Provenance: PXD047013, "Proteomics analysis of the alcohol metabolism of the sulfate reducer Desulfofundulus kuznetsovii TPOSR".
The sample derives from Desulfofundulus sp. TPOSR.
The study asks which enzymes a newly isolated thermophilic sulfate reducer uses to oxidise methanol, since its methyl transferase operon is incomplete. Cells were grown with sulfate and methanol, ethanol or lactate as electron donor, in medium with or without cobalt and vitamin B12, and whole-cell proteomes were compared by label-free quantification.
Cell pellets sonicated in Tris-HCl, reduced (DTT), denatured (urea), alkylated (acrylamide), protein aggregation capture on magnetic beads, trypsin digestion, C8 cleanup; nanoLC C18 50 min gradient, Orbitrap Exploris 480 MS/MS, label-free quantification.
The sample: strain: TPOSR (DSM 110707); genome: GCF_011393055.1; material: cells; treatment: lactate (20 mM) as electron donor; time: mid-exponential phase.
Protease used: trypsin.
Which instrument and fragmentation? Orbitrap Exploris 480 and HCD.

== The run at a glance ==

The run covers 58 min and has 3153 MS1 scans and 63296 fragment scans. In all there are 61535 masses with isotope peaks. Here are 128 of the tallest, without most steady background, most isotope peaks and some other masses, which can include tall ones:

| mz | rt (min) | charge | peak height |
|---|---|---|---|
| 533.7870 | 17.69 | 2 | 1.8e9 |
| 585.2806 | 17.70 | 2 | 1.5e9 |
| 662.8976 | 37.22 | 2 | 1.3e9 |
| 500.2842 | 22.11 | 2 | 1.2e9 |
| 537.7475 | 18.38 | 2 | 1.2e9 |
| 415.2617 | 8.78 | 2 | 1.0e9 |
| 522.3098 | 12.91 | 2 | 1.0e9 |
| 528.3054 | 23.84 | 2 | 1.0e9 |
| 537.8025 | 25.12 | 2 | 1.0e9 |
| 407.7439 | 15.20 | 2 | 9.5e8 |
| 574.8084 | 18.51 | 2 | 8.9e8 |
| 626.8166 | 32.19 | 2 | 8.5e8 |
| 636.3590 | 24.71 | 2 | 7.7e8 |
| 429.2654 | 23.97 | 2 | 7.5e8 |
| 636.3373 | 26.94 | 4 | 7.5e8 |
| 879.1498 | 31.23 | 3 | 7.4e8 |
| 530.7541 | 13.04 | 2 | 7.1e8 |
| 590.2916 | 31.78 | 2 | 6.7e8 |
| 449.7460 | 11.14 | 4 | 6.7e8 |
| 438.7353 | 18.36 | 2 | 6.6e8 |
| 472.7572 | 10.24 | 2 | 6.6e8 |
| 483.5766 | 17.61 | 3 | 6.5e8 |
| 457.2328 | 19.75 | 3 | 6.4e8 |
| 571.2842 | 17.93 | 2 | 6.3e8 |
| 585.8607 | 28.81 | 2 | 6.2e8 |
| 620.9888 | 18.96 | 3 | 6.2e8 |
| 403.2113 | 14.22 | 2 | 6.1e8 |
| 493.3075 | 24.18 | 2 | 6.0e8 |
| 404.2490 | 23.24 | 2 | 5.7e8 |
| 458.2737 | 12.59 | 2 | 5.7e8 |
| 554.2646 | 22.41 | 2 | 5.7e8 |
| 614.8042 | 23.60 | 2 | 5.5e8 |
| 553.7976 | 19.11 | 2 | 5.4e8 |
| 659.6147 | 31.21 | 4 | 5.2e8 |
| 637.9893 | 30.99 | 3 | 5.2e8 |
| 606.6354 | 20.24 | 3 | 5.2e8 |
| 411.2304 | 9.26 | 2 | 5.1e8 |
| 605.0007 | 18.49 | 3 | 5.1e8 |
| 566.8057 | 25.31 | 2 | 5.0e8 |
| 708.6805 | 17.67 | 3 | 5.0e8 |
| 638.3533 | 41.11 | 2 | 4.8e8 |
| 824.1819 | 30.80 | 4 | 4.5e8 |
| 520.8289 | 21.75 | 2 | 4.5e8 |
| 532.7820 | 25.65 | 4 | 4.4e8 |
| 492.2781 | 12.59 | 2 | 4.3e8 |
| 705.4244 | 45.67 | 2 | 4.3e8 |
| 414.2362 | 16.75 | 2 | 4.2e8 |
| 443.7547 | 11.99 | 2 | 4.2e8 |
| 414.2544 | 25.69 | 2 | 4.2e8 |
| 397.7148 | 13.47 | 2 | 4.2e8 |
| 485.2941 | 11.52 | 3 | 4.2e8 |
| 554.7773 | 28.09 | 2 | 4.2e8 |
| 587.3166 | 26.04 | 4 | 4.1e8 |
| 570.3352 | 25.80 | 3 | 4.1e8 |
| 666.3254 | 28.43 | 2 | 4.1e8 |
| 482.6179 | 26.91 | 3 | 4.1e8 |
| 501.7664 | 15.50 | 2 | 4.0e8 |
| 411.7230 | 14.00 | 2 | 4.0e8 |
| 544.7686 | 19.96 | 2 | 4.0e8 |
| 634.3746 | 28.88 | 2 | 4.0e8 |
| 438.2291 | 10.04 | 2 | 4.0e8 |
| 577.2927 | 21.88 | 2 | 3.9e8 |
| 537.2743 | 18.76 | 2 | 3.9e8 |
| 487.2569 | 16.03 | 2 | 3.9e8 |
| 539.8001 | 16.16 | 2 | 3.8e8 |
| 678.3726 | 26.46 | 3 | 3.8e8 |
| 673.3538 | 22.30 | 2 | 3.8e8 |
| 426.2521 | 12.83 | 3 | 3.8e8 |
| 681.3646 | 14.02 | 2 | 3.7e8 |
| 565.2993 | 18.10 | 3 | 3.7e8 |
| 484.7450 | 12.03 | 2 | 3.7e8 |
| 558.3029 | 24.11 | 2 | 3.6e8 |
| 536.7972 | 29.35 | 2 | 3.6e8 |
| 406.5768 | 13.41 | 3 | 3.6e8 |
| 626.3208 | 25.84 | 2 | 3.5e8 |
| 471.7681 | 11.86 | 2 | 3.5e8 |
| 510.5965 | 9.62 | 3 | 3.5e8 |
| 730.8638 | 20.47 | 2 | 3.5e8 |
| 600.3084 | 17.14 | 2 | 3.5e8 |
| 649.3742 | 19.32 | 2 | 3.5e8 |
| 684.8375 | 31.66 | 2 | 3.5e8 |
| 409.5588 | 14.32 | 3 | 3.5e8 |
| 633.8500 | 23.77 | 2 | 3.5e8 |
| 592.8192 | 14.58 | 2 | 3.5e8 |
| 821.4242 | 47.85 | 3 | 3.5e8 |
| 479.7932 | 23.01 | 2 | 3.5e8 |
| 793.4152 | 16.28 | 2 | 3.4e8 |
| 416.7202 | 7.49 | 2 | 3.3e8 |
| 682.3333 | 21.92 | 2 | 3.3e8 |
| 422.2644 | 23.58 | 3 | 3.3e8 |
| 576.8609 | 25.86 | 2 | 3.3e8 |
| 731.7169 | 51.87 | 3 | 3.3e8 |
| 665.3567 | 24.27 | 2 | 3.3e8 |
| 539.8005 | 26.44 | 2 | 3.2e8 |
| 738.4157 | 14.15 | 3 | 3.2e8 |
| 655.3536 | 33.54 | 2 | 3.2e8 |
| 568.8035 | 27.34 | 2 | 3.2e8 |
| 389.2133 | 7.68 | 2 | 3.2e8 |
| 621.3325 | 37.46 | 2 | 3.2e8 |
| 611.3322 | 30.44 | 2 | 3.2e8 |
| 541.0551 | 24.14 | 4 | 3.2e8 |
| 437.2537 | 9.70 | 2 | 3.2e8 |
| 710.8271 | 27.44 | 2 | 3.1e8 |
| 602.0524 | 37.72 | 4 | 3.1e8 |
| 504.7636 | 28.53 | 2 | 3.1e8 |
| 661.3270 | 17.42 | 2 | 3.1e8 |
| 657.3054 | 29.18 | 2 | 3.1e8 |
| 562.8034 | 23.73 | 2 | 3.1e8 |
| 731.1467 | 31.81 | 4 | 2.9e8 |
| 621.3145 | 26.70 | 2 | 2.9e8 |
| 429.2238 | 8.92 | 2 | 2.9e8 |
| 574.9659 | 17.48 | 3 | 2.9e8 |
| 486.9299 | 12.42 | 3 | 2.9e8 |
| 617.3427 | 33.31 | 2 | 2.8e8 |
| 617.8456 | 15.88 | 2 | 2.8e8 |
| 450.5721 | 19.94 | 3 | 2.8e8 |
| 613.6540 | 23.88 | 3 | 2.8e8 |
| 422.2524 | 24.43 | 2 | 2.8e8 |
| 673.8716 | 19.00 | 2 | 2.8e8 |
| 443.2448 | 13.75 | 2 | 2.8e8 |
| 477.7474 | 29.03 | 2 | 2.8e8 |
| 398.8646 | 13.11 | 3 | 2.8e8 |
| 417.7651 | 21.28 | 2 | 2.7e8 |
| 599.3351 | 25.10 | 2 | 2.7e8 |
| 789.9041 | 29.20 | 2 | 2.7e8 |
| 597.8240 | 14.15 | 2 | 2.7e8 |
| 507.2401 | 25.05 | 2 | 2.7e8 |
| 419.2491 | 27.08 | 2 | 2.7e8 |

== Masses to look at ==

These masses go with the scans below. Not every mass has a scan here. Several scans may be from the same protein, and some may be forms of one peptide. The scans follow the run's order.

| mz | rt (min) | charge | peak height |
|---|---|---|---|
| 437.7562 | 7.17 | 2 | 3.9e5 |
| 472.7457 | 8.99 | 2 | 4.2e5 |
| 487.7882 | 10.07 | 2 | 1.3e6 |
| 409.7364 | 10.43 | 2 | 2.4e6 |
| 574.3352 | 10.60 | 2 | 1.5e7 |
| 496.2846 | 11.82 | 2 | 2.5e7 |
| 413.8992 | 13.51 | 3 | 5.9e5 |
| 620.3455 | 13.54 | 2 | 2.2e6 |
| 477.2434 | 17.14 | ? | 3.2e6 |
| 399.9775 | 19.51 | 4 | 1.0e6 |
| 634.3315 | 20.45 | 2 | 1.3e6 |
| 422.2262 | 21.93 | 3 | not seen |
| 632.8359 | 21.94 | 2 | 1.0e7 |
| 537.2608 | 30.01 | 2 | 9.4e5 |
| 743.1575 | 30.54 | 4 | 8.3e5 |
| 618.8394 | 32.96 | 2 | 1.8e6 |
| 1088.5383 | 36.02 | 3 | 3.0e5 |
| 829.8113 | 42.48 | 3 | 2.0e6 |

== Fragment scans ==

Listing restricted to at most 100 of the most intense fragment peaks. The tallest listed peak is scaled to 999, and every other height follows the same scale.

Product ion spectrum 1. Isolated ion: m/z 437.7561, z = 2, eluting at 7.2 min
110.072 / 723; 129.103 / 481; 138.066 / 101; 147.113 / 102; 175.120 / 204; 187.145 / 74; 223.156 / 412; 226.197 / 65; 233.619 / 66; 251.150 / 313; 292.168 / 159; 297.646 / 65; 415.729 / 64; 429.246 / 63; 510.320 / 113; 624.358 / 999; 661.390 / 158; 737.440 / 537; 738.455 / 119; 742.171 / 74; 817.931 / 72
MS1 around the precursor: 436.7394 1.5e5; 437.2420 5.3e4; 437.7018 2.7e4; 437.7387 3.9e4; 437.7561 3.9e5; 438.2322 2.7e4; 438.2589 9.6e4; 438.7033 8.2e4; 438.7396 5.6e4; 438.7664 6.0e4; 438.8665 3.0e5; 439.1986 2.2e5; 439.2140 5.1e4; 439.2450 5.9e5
Proposed sequence: HLNHVVR
Est. probability: 98%
Source protein: Adenine deaminase (ade, A0A1M6IH43, Desulfofundulus thermosubterraneus)
Marked peaks:
110.072 → immonium H
175.120 → y1
223.156 → a2
251.150 → b2
429.246 → prec-17(2+)
510.320 → y4
624.358 → y5
737.440 → y6

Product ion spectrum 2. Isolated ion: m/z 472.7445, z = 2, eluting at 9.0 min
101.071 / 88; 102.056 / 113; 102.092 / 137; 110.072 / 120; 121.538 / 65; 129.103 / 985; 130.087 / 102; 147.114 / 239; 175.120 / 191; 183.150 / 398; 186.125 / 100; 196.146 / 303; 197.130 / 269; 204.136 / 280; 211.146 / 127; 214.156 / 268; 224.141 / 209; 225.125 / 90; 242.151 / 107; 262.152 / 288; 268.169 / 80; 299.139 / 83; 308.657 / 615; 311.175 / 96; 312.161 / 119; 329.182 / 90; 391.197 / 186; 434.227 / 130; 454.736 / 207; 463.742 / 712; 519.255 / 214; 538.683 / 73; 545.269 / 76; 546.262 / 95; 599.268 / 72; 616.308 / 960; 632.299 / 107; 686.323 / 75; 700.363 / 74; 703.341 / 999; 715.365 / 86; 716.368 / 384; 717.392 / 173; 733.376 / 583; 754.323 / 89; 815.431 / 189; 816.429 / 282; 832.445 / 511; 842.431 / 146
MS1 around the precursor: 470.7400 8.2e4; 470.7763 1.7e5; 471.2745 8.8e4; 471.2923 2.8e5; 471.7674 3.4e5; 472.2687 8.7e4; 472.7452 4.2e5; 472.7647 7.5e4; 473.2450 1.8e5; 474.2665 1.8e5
Proposed sequence: QLSPQESR
Est. probability: 99%
Source protein: histidine kinase (SAMN02745219_00278, A0A1M6B299, Desulfofundulus thermosubterraneus)
Marked peaks:
101.071 → a1
102.056 → immonium E
175.120 → y1
214.156 → a2
224.141 → b2-18
225.125 → b2-17
242.151 → b2
262.152 → y2
308.657 → y5(2+)
311.175 → b3-18
312.161 → b3-17
329.182 → b3
391.197 → y3
463.742 → prec-18(2+)
519.255 → y4
616.308 → y5
703.341 → y6
816.429 → y7

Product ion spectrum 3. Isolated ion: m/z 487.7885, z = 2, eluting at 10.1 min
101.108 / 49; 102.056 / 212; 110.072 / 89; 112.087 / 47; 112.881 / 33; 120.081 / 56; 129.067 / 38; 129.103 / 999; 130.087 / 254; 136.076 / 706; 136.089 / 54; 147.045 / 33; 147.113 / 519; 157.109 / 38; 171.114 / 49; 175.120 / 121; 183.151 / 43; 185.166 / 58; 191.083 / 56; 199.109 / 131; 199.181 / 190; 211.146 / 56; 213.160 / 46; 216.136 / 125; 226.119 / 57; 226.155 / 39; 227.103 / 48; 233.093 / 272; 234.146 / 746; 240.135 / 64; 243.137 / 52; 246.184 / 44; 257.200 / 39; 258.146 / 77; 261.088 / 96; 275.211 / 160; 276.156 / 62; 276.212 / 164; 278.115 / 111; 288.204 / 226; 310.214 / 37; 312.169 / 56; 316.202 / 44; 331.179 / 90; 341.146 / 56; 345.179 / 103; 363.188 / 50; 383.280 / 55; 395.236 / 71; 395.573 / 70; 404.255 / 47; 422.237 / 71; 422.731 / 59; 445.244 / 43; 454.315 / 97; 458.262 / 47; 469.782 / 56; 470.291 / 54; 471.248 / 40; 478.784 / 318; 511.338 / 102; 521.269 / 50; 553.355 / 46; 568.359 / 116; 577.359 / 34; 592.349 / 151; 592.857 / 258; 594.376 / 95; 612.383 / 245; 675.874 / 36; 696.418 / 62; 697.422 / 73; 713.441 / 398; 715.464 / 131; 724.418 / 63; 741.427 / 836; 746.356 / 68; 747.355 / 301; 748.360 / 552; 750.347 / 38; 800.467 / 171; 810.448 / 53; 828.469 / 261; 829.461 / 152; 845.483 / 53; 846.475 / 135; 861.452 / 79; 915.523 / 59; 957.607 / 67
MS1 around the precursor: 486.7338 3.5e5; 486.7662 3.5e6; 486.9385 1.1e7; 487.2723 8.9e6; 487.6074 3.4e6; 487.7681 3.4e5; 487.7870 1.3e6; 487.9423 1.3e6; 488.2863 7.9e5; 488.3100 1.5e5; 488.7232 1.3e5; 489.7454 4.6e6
Proposed sequence: RLLAGTESK
Est. probability: 95%
Source protein: Glycerol-3-phosphate acyltransferase (plsY, A0A1M6HI56, Desulfofundulus thermosubterraneus)
Marked peaks:
101.108 → immonium K
102.056 → immonium E
112.087 → immonium R-17
129.103 → y1-18
130.087 → y1-17
147.113 → y1
216.136 → y2-18
234.146 → y2
345.179 → y3-18
363.188 → y3
383.280 → b3
454.315 → b4
478.784 → prec-18(2+)
511.338 → b5
594.376 → b6-18
612.383 → b6
741.427 → b7
810.448 → b8-18

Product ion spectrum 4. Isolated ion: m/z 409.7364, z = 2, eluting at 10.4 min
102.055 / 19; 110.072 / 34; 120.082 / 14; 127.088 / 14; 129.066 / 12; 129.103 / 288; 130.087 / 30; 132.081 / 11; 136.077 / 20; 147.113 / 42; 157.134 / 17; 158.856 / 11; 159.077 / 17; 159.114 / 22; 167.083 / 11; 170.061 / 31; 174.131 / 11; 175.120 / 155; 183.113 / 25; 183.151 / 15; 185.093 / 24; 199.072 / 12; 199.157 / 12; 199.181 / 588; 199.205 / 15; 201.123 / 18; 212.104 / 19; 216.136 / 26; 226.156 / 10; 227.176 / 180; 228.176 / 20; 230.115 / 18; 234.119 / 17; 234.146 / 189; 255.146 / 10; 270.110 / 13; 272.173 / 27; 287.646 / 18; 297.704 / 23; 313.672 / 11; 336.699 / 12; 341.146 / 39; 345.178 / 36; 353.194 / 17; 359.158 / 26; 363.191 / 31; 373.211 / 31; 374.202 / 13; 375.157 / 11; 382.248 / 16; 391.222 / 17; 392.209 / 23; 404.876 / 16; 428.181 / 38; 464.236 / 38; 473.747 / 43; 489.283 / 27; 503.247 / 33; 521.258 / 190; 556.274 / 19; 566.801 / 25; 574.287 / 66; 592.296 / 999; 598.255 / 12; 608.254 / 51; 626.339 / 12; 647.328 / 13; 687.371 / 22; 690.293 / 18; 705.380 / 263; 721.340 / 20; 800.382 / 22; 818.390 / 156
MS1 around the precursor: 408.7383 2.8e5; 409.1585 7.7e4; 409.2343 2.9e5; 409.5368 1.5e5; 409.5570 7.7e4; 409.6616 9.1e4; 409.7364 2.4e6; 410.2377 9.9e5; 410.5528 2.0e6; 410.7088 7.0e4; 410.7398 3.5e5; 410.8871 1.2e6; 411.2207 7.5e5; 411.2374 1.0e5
Relative to scan 3, the neutral mass is about 156.10 Da lighter. Shared peaks include that scan's y1, y2 and y3. Moved by the same mass: that scan's b3 to 227.176 (b2 here).
Proposed sequence: LLAGTESK
Est. probability: 99%
Source protein: Glycerol-3-phosphate acyltransferase (plsY, A0A1M6HI56, Desulfofundulus thermosubterraneus)
Marked peaks:
102.055 → immonium E
129.066 → int. AG
129.103 → y1-18
130.087 → y1-17
147.113 → y1
159.077 → int. GT
199.181 → a2
212.104 → int. AGT-18
216.136 → y2-18
227.176 → b2
230.115 → int. AGT
234.146 → y2
287.646 → y6-18(2+)
345.178 → y3-18
353.194 → y7(2+)
359.158 → int. AGTE
363.191 → y3
464.236 → y4
503.247 → y5-18
521.258 → y5
574.287 → y6-18
592.296 → y6
687.371 → y7-18
705.380 → y7

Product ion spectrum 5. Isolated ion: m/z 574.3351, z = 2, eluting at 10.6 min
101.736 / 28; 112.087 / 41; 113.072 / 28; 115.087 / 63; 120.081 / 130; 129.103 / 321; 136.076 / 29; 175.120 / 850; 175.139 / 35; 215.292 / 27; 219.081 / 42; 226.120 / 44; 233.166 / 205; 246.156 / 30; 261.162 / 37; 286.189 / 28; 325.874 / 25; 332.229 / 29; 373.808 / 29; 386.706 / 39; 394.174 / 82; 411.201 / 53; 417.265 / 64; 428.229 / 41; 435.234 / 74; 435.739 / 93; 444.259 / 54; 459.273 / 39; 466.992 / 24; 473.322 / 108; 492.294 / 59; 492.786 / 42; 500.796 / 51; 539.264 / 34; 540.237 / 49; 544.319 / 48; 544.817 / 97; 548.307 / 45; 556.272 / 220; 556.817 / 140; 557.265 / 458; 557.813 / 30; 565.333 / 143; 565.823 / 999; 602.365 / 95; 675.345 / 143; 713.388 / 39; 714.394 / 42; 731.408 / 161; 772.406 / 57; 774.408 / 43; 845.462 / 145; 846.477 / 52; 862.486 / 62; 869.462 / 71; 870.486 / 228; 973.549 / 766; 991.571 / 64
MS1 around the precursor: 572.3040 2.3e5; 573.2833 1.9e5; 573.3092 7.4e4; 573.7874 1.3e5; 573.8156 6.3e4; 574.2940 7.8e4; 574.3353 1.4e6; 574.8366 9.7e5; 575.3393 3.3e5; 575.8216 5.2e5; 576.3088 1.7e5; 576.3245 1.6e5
Proposed sequence: FIREEVAKR
Est. probability: 99%
Source protein: Methylmalonyl-CoA mutase (GFC01_09010, A0A6N7IQV1, Desulfofundulus thermobenzoicus)
Marked peaks:
112.087 → immonium R-17
120.081 → immonium F
175.120 → y1
233.166 → a2
261.162 → b2
286.189 → y2-17
417.265 → b3
435.739 → y7-17(2+)
444.259 → y7(2+)
473.322 → y4
492.294 → y8-17(2+)
500.796 → y8(2+)
565.333 → prec-18(2+)
565.823 → prec-17(2+)
602.365 → y5
675.345 → b5
713.388 → y6-18
731.408 → y6
774.408 → b6
845.462 → b7
870.486 → y7-17
973.549 → b8

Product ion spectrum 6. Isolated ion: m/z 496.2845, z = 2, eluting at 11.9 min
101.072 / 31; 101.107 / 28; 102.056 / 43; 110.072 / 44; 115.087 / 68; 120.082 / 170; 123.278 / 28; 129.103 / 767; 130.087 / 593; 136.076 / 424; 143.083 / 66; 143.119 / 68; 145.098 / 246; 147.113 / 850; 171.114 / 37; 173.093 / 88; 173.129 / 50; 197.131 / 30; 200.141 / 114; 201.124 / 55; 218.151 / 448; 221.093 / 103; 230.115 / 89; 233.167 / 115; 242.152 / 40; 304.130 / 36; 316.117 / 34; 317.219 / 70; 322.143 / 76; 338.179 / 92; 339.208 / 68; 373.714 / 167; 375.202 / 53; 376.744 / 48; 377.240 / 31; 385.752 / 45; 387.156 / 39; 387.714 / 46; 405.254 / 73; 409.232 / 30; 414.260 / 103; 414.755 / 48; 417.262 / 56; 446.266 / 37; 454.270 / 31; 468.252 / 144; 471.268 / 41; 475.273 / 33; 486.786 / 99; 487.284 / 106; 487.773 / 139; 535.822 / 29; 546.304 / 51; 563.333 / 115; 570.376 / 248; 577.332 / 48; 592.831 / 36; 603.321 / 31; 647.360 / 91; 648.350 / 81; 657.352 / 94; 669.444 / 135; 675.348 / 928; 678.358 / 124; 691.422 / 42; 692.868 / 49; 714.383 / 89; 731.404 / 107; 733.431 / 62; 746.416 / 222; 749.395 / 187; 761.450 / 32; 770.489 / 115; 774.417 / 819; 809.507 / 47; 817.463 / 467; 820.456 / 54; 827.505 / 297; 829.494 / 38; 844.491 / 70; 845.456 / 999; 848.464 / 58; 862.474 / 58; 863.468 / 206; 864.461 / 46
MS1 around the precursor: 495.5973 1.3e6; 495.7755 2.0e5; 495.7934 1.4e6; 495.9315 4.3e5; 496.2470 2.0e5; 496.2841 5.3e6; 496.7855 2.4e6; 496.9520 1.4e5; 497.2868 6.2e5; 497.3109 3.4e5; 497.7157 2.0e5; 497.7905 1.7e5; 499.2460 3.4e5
Relative to scan 5, this peptide measures about 156.10 Da lighter. Recurring here: that scan's b3, b5, b6 and b7. Shifted by that mass: that scan's y4 to 317.219 (y3 here), y5 to 446.266 (y4 here).
Proposed sequence: FIREEVAK
Est. probability: 99%
Source protein: Methylmalonyl-CoA mutase (GFC01_09010, A0A6N7IQV1, Desulfofundulus thermobenzoicus)
Marked peaks:
101.107 → immonium K
102.056 → immonium E
120.082 → immonium F
129.103 → y1-18
130.087 → y1-17
143.119 → int. VA-28
147.113 → y1
171.114 → int. VA
200.141 → y2-18
201.124 → y2-17
218.151 → y2
233.167 → a2
317.219 → y3
338.179 → b5(2+)
387.714 → b6(2+)
417.262 → b3
446.266 → y4
487.773 → prec-17(2+)
546.304 → b4
675.348 → b5
714.383 → y6-17
731.404 → y6
774.417 → b6
817.463 → a7
844.491 → y7
845.456 → b7

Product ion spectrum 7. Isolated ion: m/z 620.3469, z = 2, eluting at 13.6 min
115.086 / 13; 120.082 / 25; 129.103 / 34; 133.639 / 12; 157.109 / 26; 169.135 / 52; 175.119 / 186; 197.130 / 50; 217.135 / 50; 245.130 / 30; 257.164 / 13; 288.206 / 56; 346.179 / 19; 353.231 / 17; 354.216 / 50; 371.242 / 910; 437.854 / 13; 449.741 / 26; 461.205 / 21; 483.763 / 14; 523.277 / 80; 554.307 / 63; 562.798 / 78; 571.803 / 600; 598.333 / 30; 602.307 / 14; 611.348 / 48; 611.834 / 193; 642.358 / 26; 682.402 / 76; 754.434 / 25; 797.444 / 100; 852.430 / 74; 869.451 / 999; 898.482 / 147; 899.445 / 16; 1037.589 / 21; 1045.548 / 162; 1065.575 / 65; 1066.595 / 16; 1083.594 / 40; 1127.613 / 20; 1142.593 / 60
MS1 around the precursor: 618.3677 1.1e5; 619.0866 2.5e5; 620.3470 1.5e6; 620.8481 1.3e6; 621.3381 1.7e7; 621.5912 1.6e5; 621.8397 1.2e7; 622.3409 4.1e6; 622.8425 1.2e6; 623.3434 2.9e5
Proposed sequence: RAIQEGVDPVR
Est. probability: 99%
Source protein: Adenine deaminase (ade, A0A1M6IH43, Desulfofundulus thermosubterraneus)
Marked peaks:
157.109 → y1-18
175.119 → y1
257.164 → y2-17
353.231 → y3-18
354.216 → y3-17
371.242 → y3
483.763 → b9(2+)
598.333 → b5
611.348 → prec-18(2+)
611.834 → prec-17(2+)
642.358 → y6
754.434 → b7
852.430 → b8-17
869.451 → b8
1065.575 → b10
1083.594 → y10
Apparently also in the isolation window: VPFTDKHELR, charge 2, m/z 621.34; its peaks: b2 197.130, y2 288.206, y4 554.307, y5 682.402, y7 898.482, y8 1045.548, y9 1142.593

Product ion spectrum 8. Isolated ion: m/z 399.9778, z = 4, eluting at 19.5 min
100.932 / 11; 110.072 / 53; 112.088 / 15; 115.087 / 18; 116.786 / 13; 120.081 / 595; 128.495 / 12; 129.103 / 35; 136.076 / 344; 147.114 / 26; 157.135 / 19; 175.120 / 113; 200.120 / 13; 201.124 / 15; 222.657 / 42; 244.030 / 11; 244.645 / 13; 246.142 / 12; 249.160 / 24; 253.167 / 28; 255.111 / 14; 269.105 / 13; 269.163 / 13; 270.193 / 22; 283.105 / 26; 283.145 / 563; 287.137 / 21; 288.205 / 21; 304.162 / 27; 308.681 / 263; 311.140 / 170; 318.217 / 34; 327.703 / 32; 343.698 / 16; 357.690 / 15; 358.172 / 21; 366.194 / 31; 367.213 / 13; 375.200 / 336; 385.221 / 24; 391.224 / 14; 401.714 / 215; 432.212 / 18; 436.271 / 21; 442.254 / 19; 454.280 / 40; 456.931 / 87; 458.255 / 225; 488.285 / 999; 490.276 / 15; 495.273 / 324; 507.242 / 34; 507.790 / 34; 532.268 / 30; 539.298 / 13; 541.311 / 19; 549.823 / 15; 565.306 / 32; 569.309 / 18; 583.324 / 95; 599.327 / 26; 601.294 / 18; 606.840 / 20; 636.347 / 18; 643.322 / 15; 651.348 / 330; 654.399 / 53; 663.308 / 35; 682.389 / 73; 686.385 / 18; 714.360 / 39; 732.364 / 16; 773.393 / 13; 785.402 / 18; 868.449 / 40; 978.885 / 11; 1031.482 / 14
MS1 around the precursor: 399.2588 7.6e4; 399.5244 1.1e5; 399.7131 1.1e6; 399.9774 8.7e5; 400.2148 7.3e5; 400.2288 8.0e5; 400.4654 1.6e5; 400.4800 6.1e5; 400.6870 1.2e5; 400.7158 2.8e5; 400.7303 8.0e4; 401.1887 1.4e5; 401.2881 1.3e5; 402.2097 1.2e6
Proposed sequence: LDRPTVLADGDRLR
Est. probability: 99%
Source protein: Forkhead associated (FHA) domain, binds pSer, pThr, pTyr (SAMN02745219_00463, A0A1M6BPF0, Desulfofundulus thermosubterraneus)
Marked peaks:
112.088 → immonium R-17
175.120 → y1
201.124 → a2
222.657 → y3(2+)
270.193 → y2-18
288.205 → y2
308.681 → y5(2+)
366.194 → y6(2+)
367.213 → b3-18
385.221 → b3
401.714 → y7(2+)
454.280 → int. RPTV
456.931 → y12(3+)
458.255 → y8(2+)
495.273 → y13(3+)
507.790 → y9(2+)
565.306 → b5-18
583.324 → b5
599.327 → y5-17
606.840 → y11(2+)
654.399 → a6
682.389 → b6
714.360 → y6-17
785.402 → y7-17

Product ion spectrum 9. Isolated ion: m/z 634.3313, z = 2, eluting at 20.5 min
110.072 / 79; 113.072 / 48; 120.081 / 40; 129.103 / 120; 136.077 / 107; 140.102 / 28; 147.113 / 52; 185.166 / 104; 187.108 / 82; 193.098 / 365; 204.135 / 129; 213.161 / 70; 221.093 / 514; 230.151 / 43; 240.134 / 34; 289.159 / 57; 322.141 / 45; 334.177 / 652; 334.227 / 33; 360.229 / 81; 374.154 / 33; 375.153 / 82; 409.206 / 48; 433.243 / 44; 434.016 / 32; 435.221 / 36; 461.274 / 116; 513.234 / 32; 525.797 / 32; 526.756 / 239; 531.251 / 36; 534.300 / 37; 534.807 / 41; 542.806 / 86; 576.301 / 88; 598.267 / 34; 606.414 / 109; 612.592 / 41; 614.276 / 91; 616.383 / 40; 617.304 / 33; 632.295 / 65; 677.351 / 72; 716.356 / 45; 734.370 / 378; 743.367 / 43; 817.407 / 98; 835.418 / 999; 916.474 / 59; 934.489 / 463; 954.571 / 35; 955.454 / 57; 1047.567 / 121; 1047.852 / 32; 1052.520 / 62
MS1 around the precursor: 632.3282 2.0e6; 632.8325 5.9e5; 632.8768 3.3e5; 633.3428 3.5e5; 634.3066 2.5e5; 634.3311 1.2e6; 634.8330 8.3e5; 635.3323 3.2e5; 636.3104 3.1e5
Proposed sequence: GYLVTGTDTGVGK
Est. probability: 99%
Source protein: ATP-dependent dethiobiotin synthetase BioD (bioD, A0A1M6BRI4, Desulfofundulus thermosubterraneus)
Marked peaks:
129.103 → y1-18
136.077 → immonium Y
147.113 → y1
185.166 → int. LV-28
187.108 → y2-17
193.098 → a2
204.135 → y2
213.161 → int. LV
221.093 → b2
334.177 → b3
360.229 → y4
375.153 → int. TGTD
409.206 → y9-18(2+)
433.243 → b4
461.274 → y5
534.300 → b5
576.301 → y6
677.351 → y7
716.356 → y8-18
734.370 → y8
817.407 → y9-18
835.418 → y9
916.474 → y10-18
934.489 → y10
1047.567 → y11

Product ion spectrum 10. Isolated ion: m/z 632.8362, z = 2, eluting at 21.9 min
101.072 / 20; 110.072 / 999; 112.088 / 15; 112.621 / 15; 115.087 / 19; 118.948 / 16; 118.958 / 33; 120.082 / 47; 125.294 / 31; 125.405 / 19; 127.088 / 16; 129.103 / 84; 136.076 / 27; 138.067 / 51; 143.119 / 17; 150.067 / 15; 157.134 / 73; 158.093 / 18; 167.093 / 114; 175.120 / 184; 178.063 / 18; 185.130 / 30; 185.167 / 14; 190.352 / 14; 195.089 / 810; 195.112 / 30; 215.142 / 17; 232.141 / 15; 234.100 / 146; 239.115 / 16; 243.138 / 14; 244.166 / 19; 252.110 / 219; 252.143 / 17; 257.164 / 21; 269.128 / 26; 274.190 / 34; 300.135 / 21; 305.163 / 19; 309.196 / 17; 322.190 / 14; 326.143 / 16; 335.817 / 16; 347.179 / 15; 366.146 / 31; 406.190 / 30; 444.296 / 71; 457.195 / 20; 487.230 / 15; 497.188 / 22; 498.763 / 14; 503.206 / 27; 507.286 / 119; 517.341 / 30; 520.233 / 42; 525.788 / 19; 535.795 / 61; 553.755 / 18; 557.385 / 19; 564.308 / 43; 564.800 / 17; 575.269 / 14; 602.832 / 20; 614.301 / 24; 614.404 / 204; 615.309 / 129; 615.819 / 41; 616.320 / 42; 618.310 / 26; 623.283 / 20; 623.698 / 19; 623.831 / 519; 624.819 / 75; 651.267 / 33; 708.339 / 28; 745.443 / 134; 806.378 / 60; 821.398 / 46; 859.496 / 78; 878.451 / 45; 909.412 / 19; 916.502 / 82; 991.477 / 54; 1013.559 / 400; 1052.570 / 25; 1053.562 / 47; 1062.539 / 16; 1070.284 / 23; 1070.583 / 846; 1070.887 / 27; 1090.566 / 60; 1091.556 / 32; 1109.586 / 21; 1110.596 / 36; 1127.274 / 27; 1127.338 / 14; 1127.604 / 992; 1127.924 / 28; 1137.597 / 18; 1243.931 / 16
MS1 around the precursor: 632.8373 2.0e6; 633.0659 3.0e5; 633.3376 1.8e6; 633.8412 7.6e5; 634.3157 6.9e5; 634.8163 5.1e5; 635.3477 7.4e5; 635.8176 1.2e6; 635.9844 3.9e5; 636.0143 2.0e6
Proposed sequence: HGGPGNMGLGLVR
Est. probability: 99%
Source protein: Adenine deaminase (ade, A0A1M6IH43, Desulfofundulus thermosubterraneus)
Marked peaks:
110.072 → immonium H
112.088 → immonium R-17
158.093 → y1-17
167.093 → a2
175.120 → y1
195.089 → b2
234.100 → b3-18
252.110 → b3
257.164 → y2-17
269.128 → int. PGN
274.190 → y2
326.143 → b7(2+)
406.190 → b5
444.296 → y4
498.763 → y10-17(2+)
503.206 → b6-17
507.286 → y10(2+)
520.233 → b6
535.795 → y11(2+)
557.385 → y5
564.308 → y12(2+)
614.404 → y6
623.831 → prec-18(2+)
651.267 → b7
745.443 → y7
859.496 → y8
916.502 → y9
991.477 → b11
1013.559 → y10
1053.562 → y11-17
1070.583 → y11
1090.566 → b12
1110.596 → y12-17
1127.604 → y12

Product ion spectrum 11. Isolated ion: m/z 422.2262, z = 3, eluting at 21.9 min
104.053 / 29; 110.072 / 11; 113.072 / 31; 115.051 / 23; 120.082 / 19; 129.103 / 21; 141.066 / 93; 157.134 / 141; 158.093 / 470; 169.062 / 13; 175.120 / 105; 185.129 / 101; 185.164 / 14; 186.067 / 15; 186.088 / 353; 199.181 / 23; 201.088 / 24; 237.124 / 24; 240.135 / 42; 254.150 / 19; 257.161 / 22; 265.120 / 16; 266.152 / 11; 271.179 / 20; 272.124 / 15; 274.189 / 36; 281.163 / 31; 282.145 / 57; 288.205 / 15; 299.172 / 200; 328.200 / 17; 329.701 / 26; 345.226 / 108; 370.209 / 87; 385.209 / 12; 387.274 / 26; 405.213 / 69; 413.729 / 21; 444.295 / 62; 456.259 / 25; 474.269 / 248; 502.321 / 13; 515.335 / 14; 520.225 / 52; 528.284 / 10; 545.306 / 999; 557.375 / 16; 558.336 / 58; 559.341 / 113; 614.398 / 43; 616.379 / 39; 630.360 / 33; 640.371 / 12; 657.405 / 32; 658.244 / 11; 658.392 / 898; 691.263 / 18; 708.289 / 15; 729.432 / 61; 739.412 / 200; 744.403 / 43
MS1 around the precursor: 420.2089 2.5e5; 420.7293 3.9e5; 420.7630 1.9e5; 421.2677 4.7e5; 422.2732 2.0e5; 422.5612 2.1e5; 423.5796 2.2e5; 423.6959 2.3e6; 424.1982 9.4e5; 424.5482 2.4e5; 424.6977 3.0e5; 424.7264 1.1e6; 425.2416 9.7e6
Same neutral mass as scan 10, in a different charge state and at about the same time. The peaks in common include scan 10's b6, y1, y2, y4, y5 and y6.
Proposed sequence: HGGPGNMGLGLVR
Est. probability: 99%
Source protein: Adenine deaminase (ade, A0A1M6IH43, Desulfofundulus thermosubterraneus)
Marked peaks:
104.053 → immonium M
110.072 → immonium H
158.093 → y1-17
175.120 → y1
257.161 → y2-17
274.189 → y2
387.274 → y3
444.295 → y4
520.225 → b6
557.375 → y5
614.398 → y6
691.263 → b8-17
708.289 → b8

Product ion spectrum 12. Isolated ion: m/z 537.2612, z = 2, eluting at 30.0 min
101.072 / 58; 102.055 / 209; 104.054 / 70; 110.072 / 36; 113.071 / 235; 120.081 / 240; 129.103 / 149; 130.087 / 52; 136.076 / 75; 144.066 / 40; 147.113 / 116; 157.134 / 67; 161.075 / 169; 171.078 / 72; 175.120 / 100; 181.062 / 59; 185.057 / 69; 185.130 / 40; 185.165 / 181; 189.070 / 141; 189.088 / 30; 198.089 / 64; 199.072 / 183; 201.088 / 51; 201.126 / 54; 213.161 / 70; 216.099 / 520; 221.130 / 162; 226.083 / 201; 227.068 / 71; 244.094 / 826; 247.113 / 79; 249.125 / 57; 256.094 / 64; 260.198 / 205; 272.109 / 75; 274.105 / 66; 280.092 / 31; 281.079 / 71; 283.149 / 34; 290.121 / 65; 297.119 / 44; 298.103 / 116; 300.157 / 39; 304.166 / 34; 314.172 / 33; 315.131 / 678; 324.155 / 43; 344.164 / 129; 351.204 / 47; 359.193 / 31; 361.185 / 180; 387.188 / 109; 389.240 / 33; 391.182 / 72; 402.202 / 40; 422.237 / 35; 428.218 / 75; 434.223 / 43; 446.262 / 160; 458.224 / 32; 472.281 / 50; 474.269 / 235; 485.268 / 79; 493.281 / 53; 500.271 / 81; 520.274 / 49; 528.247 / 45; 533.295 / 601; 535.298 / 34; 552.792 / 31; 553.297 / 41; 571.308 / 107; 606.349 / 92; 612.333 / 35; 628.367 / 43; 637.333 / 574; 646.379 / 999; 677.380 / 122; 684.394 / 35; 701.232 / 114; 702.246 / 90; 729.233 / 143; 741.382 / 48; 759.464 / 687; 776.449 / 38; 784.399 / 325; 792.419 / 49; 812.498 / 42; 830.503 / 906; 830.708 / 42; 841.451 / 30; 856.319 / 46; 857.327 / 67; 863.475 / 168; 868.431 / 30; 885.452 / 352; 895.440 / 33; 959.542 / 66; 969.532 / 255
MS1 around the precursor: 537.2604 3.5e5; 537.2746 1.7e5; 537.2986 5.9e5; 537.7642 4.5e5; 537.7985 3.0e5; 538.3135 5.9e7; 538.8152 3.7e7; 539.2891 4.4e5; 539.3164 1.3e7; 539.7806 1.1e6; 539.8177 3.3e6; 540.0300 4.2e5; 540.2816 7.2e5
Proposed sequence: GMTFYLGER
Est. probability: 99%
Source protein: Forkhead associated (FHA) domain, binds pSer, pThr, pTyr (SAMN02745219_00463, A0A1M6BPF0, Desulfofundulus thermosubterraneus)
Marked peaks:
102.055 → immonium E
104.054 → immonium M
120.081 → immonium F
136.076 → immonium Y
161.075 → a2
175.120 → y1
189.070 → b2
272.109 → b3-18
290.121 → b3
304.166 → y2
361.185 → y3
434.223 → y7-18(2+)
474.269 → y4
637.333 → y5
784.399 → y6
868.431 → y7-17
885.452 → y7

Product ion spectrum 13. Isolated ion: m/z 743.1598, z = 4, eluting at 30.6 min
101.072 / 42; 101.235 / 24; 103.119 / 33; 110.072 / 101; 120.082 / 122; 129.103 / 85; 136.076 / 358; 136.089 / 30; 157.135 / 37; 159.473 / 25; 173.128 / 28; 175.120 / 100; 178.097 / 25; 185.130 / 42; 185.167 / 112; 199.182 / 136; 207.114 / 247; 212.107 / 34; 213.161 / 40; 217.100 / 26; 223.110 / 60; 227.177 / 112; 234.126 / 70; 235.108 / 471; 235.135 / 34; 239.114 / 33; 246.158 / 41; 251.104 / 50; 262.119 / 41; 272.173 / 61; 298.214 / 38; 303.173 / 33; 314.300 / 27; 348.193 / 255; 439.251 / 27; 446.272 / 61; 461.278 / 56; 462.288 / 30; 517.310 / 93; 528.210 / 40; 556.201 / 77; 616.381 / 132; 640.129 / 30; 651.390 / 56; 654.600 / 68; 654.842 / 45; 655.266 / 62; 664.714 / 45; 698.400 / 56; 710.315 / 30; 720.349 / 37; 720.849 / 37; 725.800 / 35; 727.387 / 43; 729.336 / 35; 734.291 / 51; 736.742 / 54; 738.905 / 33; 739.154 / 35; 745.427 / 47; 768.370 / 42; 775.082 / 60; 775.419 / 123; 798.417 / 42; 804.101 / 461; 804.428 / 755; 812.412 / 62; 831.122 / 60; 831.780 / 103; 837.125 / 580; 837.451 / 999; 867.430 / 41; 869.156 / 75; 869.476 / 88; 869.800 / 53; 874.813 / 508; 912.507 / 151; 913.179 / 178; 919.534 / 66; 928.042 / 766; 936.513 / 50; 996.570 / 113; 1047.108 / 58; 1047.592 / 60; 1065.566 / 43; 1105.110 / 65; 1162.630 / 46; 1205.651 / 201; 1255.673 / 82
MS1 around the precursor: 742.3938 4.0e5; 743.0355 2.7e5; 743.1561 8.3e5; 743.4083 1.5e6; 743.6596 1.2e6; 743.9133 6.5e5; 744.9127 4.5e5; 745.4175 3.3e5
Proposed sequence: YAILVSDDTHPETLLTLGHLNHVVRR
Est. probability: 90%
Source protein: Adenine deaminase (ade, A0A1M6IH43, Desulfofundulus thermosubterraneus)
Marked peaks:
110.072 → immonium H
136.076 → immonium Y
157.135 → int. AI-28
175.120 → y1
185.130 → int. AI
185.167 → int. LV-28
199.182 → int. IL-28
207.114 → a2
213.161 → int. LV
217.100 → b2-18
227.177 → int. IL
235.108 → b2
239.114 → int. TH
298.214 → int. AIL
348.193 → b3
461.278 → b4
651.390 → y11(2+)
664.714 → y17(3+)
698.400 → y18(3+)
736.742 → y19(3+)
738.905 → prec-17(4+)
739.154 → prec-17(4+) M+1
775.082 → y20(3+)
775.419 → y20(3+) M+1
804.101 → y21(3+)
804.428 → y21(3+) M+1
837.125 → y22(3+)
874.813 → y23(3+)
912.507 → y24(3+)
919.534 → y16-17(2+)
928.042 → y16(2+)
996.570 → y17(2+)
1047.108 → y18(2+)
1205.651 → y21(2+)

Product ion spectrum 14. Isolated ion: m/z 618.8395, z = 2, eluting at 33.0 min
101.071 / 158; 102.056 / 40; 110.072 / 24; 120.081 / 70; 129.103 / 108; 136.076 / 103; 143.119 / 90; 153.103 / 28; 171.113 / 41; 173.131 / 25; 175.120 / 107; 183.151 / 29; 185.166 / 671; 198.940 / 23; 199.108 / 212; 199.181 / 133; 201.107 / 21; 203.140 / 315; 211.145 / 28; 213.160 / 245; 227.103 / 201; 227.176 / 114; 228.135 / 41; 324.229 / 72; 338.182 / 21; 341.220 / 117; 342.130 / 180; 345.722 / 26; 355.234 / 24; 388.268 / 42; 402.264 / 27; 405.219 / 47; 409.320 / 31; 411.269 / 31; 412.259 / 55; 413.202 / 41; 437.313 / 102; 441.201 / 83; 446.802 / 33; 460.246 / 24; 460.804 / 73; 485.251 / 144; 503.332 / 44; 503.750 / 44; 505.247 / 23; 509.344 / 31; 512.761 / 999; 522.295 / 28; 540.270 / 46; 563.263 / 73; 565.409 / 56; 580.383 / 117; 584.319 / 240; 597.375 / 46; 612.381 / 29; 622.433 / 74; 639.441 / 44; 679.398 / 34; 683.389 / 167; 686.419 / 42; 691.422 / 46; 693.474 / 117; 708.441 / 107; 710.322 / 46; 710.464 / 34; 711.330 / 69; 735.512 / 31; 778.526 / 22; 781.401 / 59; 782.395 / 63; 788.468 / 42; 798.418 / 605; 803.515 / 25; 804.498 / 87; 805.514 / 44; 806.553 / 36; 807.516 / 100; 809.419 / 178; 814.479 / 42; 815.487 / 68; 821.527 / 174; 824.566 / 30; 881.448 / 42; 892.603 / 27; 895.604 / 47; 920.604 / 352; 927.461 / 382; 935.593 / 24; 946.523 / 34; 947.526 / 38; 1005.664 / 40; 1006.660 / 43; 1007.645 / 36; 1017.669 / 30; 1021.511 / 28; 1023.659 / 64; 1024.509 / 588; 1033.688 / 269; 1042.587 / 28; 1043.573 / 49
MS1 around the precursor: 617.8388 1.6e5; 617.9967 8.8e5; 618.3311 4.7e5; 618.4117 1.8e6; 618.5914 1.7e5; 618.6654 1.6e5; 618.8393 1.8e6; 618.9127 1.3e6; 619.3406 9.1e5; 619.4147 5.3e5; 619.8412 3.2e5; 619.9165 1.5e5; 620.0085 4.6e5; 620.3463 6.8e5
Proposed sequence: LVPEDVVFYR
Est. probability: 99%
Source protein: ATP-dependent dethiobiotin synthetase BioD (bioD, A0A1M6BRI4, Desulfofundulus thermosubterraneus)
Marked peaks:
102.056 → immonium E
120.081 → immonium F
136.076 → immonium Y
175.120 → y1
185.166 → a2
199.108 → int. PE-28
213.160 → b2
227.103 → int. PE
338.182 → y2
342.130 → int. PED
441.201 → int. VPED
485.251 → y3
503.750 → y8-18(2+)
512.761 → y8(2+)
540.270 → int. PEDVV
584.319 → y4
683.389 → y5
781.401 → y6-17
798.418 → y6
927.461 → y7
1024.509 → y8

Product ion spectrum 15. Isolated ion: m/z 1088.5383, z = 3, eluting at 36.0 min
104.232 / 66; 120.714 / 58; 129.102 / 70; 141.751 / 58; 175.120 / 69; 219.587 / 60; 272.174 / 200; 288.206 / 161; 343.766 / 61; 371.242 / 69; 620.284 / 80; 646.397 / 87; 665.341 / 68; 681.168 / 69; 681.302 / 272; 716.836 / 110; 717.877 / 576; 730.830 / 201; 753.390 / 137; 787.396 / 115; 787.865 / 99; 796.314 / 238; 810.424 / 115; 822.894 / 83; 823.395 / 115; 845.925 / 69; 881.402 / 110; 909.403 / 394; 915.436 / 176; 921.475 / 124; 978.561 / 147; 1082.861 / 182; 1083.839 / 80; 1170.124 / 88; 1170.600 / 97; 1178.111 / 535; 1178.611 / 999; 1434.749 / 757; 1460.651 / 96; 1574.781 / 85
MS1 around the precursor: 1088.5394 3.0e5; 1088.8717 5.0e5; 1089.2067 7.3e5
Proposed sequence: EDEVGEHLPPEEVLANAPETEGQFFKVPR
Est. probability: 90%
Source protein: Aspartyl/glutamyl-tRNA(Asn/Gln) amidotransferase subunit C (gatC, A0A1M6IU07, Desulfofundulus thermosubterraneus)
Marked peaks:
175.120 → y1
272.174 → y2
371.242 → y3
646.397 → y5
681.302 → b12(2+)
717.877 → y12(2+)
730.830 → b13(2+)
753.390 → y13(2+)
796.314 → b7
810.424 → y14(2+)
822.894 → b15(2+)
823.395 → b15(2+) M+1
845.925 → y15(2+)
881.402 → a8
909.403 → b8
915.436 → b17(2+)
978.561 → y8
1082.861 → prec-17(3+)
1178.111 → y21(2+)
1178.611 → y21(2+) M+1
1434.749 → y12
1460.651 → b13

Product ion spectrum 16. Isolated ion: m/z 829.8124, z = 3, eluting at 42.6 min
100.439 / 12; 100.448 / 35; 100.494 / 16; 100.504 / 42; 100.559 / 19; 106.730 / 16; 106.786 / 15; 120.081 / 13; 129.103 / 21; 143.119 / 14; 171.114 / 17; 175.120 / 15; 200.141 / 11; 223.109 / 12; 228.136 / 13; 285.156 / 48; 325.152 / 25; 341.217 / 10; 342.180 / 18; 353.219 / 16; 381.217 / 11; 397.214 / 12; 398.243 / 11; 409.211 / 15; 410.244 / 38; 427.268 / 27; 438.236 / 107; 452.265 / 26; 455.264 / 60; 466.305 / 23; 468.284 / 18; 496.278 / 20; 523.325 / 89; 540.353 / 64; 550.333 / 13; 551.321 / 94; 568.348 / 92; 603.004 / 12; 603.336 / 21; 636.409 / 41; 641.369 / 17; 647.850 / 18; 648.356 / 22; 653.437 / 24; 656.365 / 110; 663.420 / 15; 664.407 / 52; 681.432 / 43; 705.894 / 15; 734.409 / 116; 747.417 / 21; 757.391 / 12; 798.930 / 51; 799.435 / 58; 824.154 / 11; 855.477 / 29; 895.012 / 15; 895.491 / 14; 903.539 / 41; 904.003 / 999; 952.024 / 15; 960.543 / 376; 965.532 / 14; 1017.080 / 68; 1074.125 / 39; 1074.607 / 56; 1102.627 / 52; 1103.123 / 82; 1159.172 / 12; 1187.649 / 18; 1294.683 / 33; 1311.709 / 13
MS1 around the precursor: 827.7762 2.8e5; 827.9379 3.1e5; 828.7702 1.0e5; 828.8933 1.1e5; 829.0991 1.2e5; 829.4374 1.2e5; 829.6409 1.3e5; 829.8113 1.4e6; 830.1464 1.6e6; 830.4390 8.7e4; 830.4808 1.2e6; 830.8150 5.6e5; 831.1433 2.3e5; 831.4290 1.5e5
Proposed sequence: LGLGNILPIEGVPPVDRPLAAYGR
Est. probability: 99%
Source protein: Phosphopentomutase (deoB, A0A1M6I8C2, Desulfofundulus thermosubterraneus)
Marked peaks:
143.119 → a2
171.114 → b2
175.120 → y1
200.141 → int. NI-28
228.136 → int. NI
285.156 → int. LGN
341.217 → b4
342.180 → int. GLGN
353.219 → int. PLAA
398.243 → int. LGNI
409.211 → int. PPVD
427.268 → a5
438.236 → b5-17
452.265 → y8(2+)
455.264 → b5
496.278 → int. PIEGV
540.353 → a6
550.333 → b6-18
551.321 → b6-17
568.348 → b6
647.850 → y12-17(2+)
648.356 → y12-17(2+) M+1
653.437 → a7
656.365 → y12(2+)
663.420 → b7-18
664.407 → b7-17
681.432 → b7
705.894 → y13(2+)
734.409 → y14(2+)
747.417 → y7
798.930 → y15(2+)
799.435 → y15(2+) M+1
855.477 → y16(2+)
895.491 → y17-17(2+)
904.003 → y17(2+)
952.024 → y18-17(2+)
960.543 → y18(2+)
1017.080 → y19(2+)
1102.627 → y21(2+)
1103.123 → y21(2+) M+1
1159.172 → y22(2+)
1294.683 → y12-17
1311.709 → y12

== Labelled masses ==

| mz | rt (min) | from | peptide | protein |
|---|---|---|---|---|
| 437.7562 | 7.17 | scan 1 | HLNHVVR | ade |
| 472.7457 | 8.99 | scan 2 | QLSPQESR | histidine kinase (A0A1M6B299) |
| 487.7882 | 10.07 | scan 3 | RLLAGTESK | plsY |
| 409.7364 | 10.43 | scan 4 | LLAGTESK | plsY |
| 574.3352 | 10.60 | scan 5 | FIREEVAKR | Methylmalonyl-CoA mutase (A0A6N7IQV1) |
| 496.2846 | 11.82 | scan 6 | FIREEVAK | Methylmalonyl-CoA mutase (A0A6N7IQV1) |
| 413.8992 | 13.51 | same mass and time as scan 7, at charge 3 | RAIQEGVDPVR | ade |
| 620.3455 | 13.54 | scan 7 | RAIQEGVDPVR | ade |
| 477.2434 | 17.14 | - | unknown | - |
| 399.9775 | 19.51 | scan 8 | LDRPTVLADGDRLR | Forkhead associated (FHA) domain, binds pSer, pThr, pTyr (A0A1M6BPF0) |
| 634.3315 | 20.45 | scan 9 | GYLVTGTDTGVGK | bioD |
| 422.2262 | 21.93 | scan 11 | HGGPGNMGLGLVR | ade |
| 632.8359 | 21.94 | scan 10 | HGGPGNMGLGLVR | ade |
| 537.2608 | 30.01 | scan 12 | GMTFYLGER | Forkhead associated (FHA) domain, binds pSer, pThr, pTyr (A0A1M6BPF0) |
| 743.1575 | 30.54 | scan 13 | YAILVSDDTHPETLLTLGHLNHVVRR | ade |
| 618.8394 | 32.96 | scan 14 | LVPEDVVFYR | bioD |
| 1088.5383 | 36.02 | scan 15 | EDEVGEHLPPEEVLANAPETEGQFFKVPR | gatC |
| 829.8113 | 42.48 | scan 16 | LGLGNILPIEGVPPVDRPLAAYGR | deoB |

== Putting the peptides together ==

- Scans 1, 7, 10, 11 and 13: 4 peptides of Adenine deaminase (ade, A0A1M6IH43, Desulfofundulus thermosubterraneus). These scans cover residues 282-317 and 457-469 of its 601 residues.
- Scans 3 and 4: 2 peptides of Glycerol-3-phosphate acyltransferase (plsY, A0A1M6HI56, Desulfofundulus thermosubterraneus). These scans cover residues 180-188 of its 190 residues.
- Scans 5 and 6: 2 peptides of Methylmalonyl-CoA mutase (GFC01_09010, A0A6N7IQV1, Desulfofundulus thermobenzoicus). These scans cover residues 125-133 of its 134 residues.
- Scans 8 and 12: 2 peptides of Forkhead associated (FHA) domain, binds pSer, pThr, pTyr (SAMN02745219_00463, A0A1M6BPF0, Desulfofundulus thermosubterraneus). These scans cover residues 80-88 and 138-151 of its 169 residues.
- Scans 9 and 14: 2 peptides of ATP-dependent dethiobiotin synthetase BioD (bioD, A0A1M6BRI4, Desulfofundulus thermosubterraneus). These scans cover residues 4-16 and 51-60 of its 247 residues.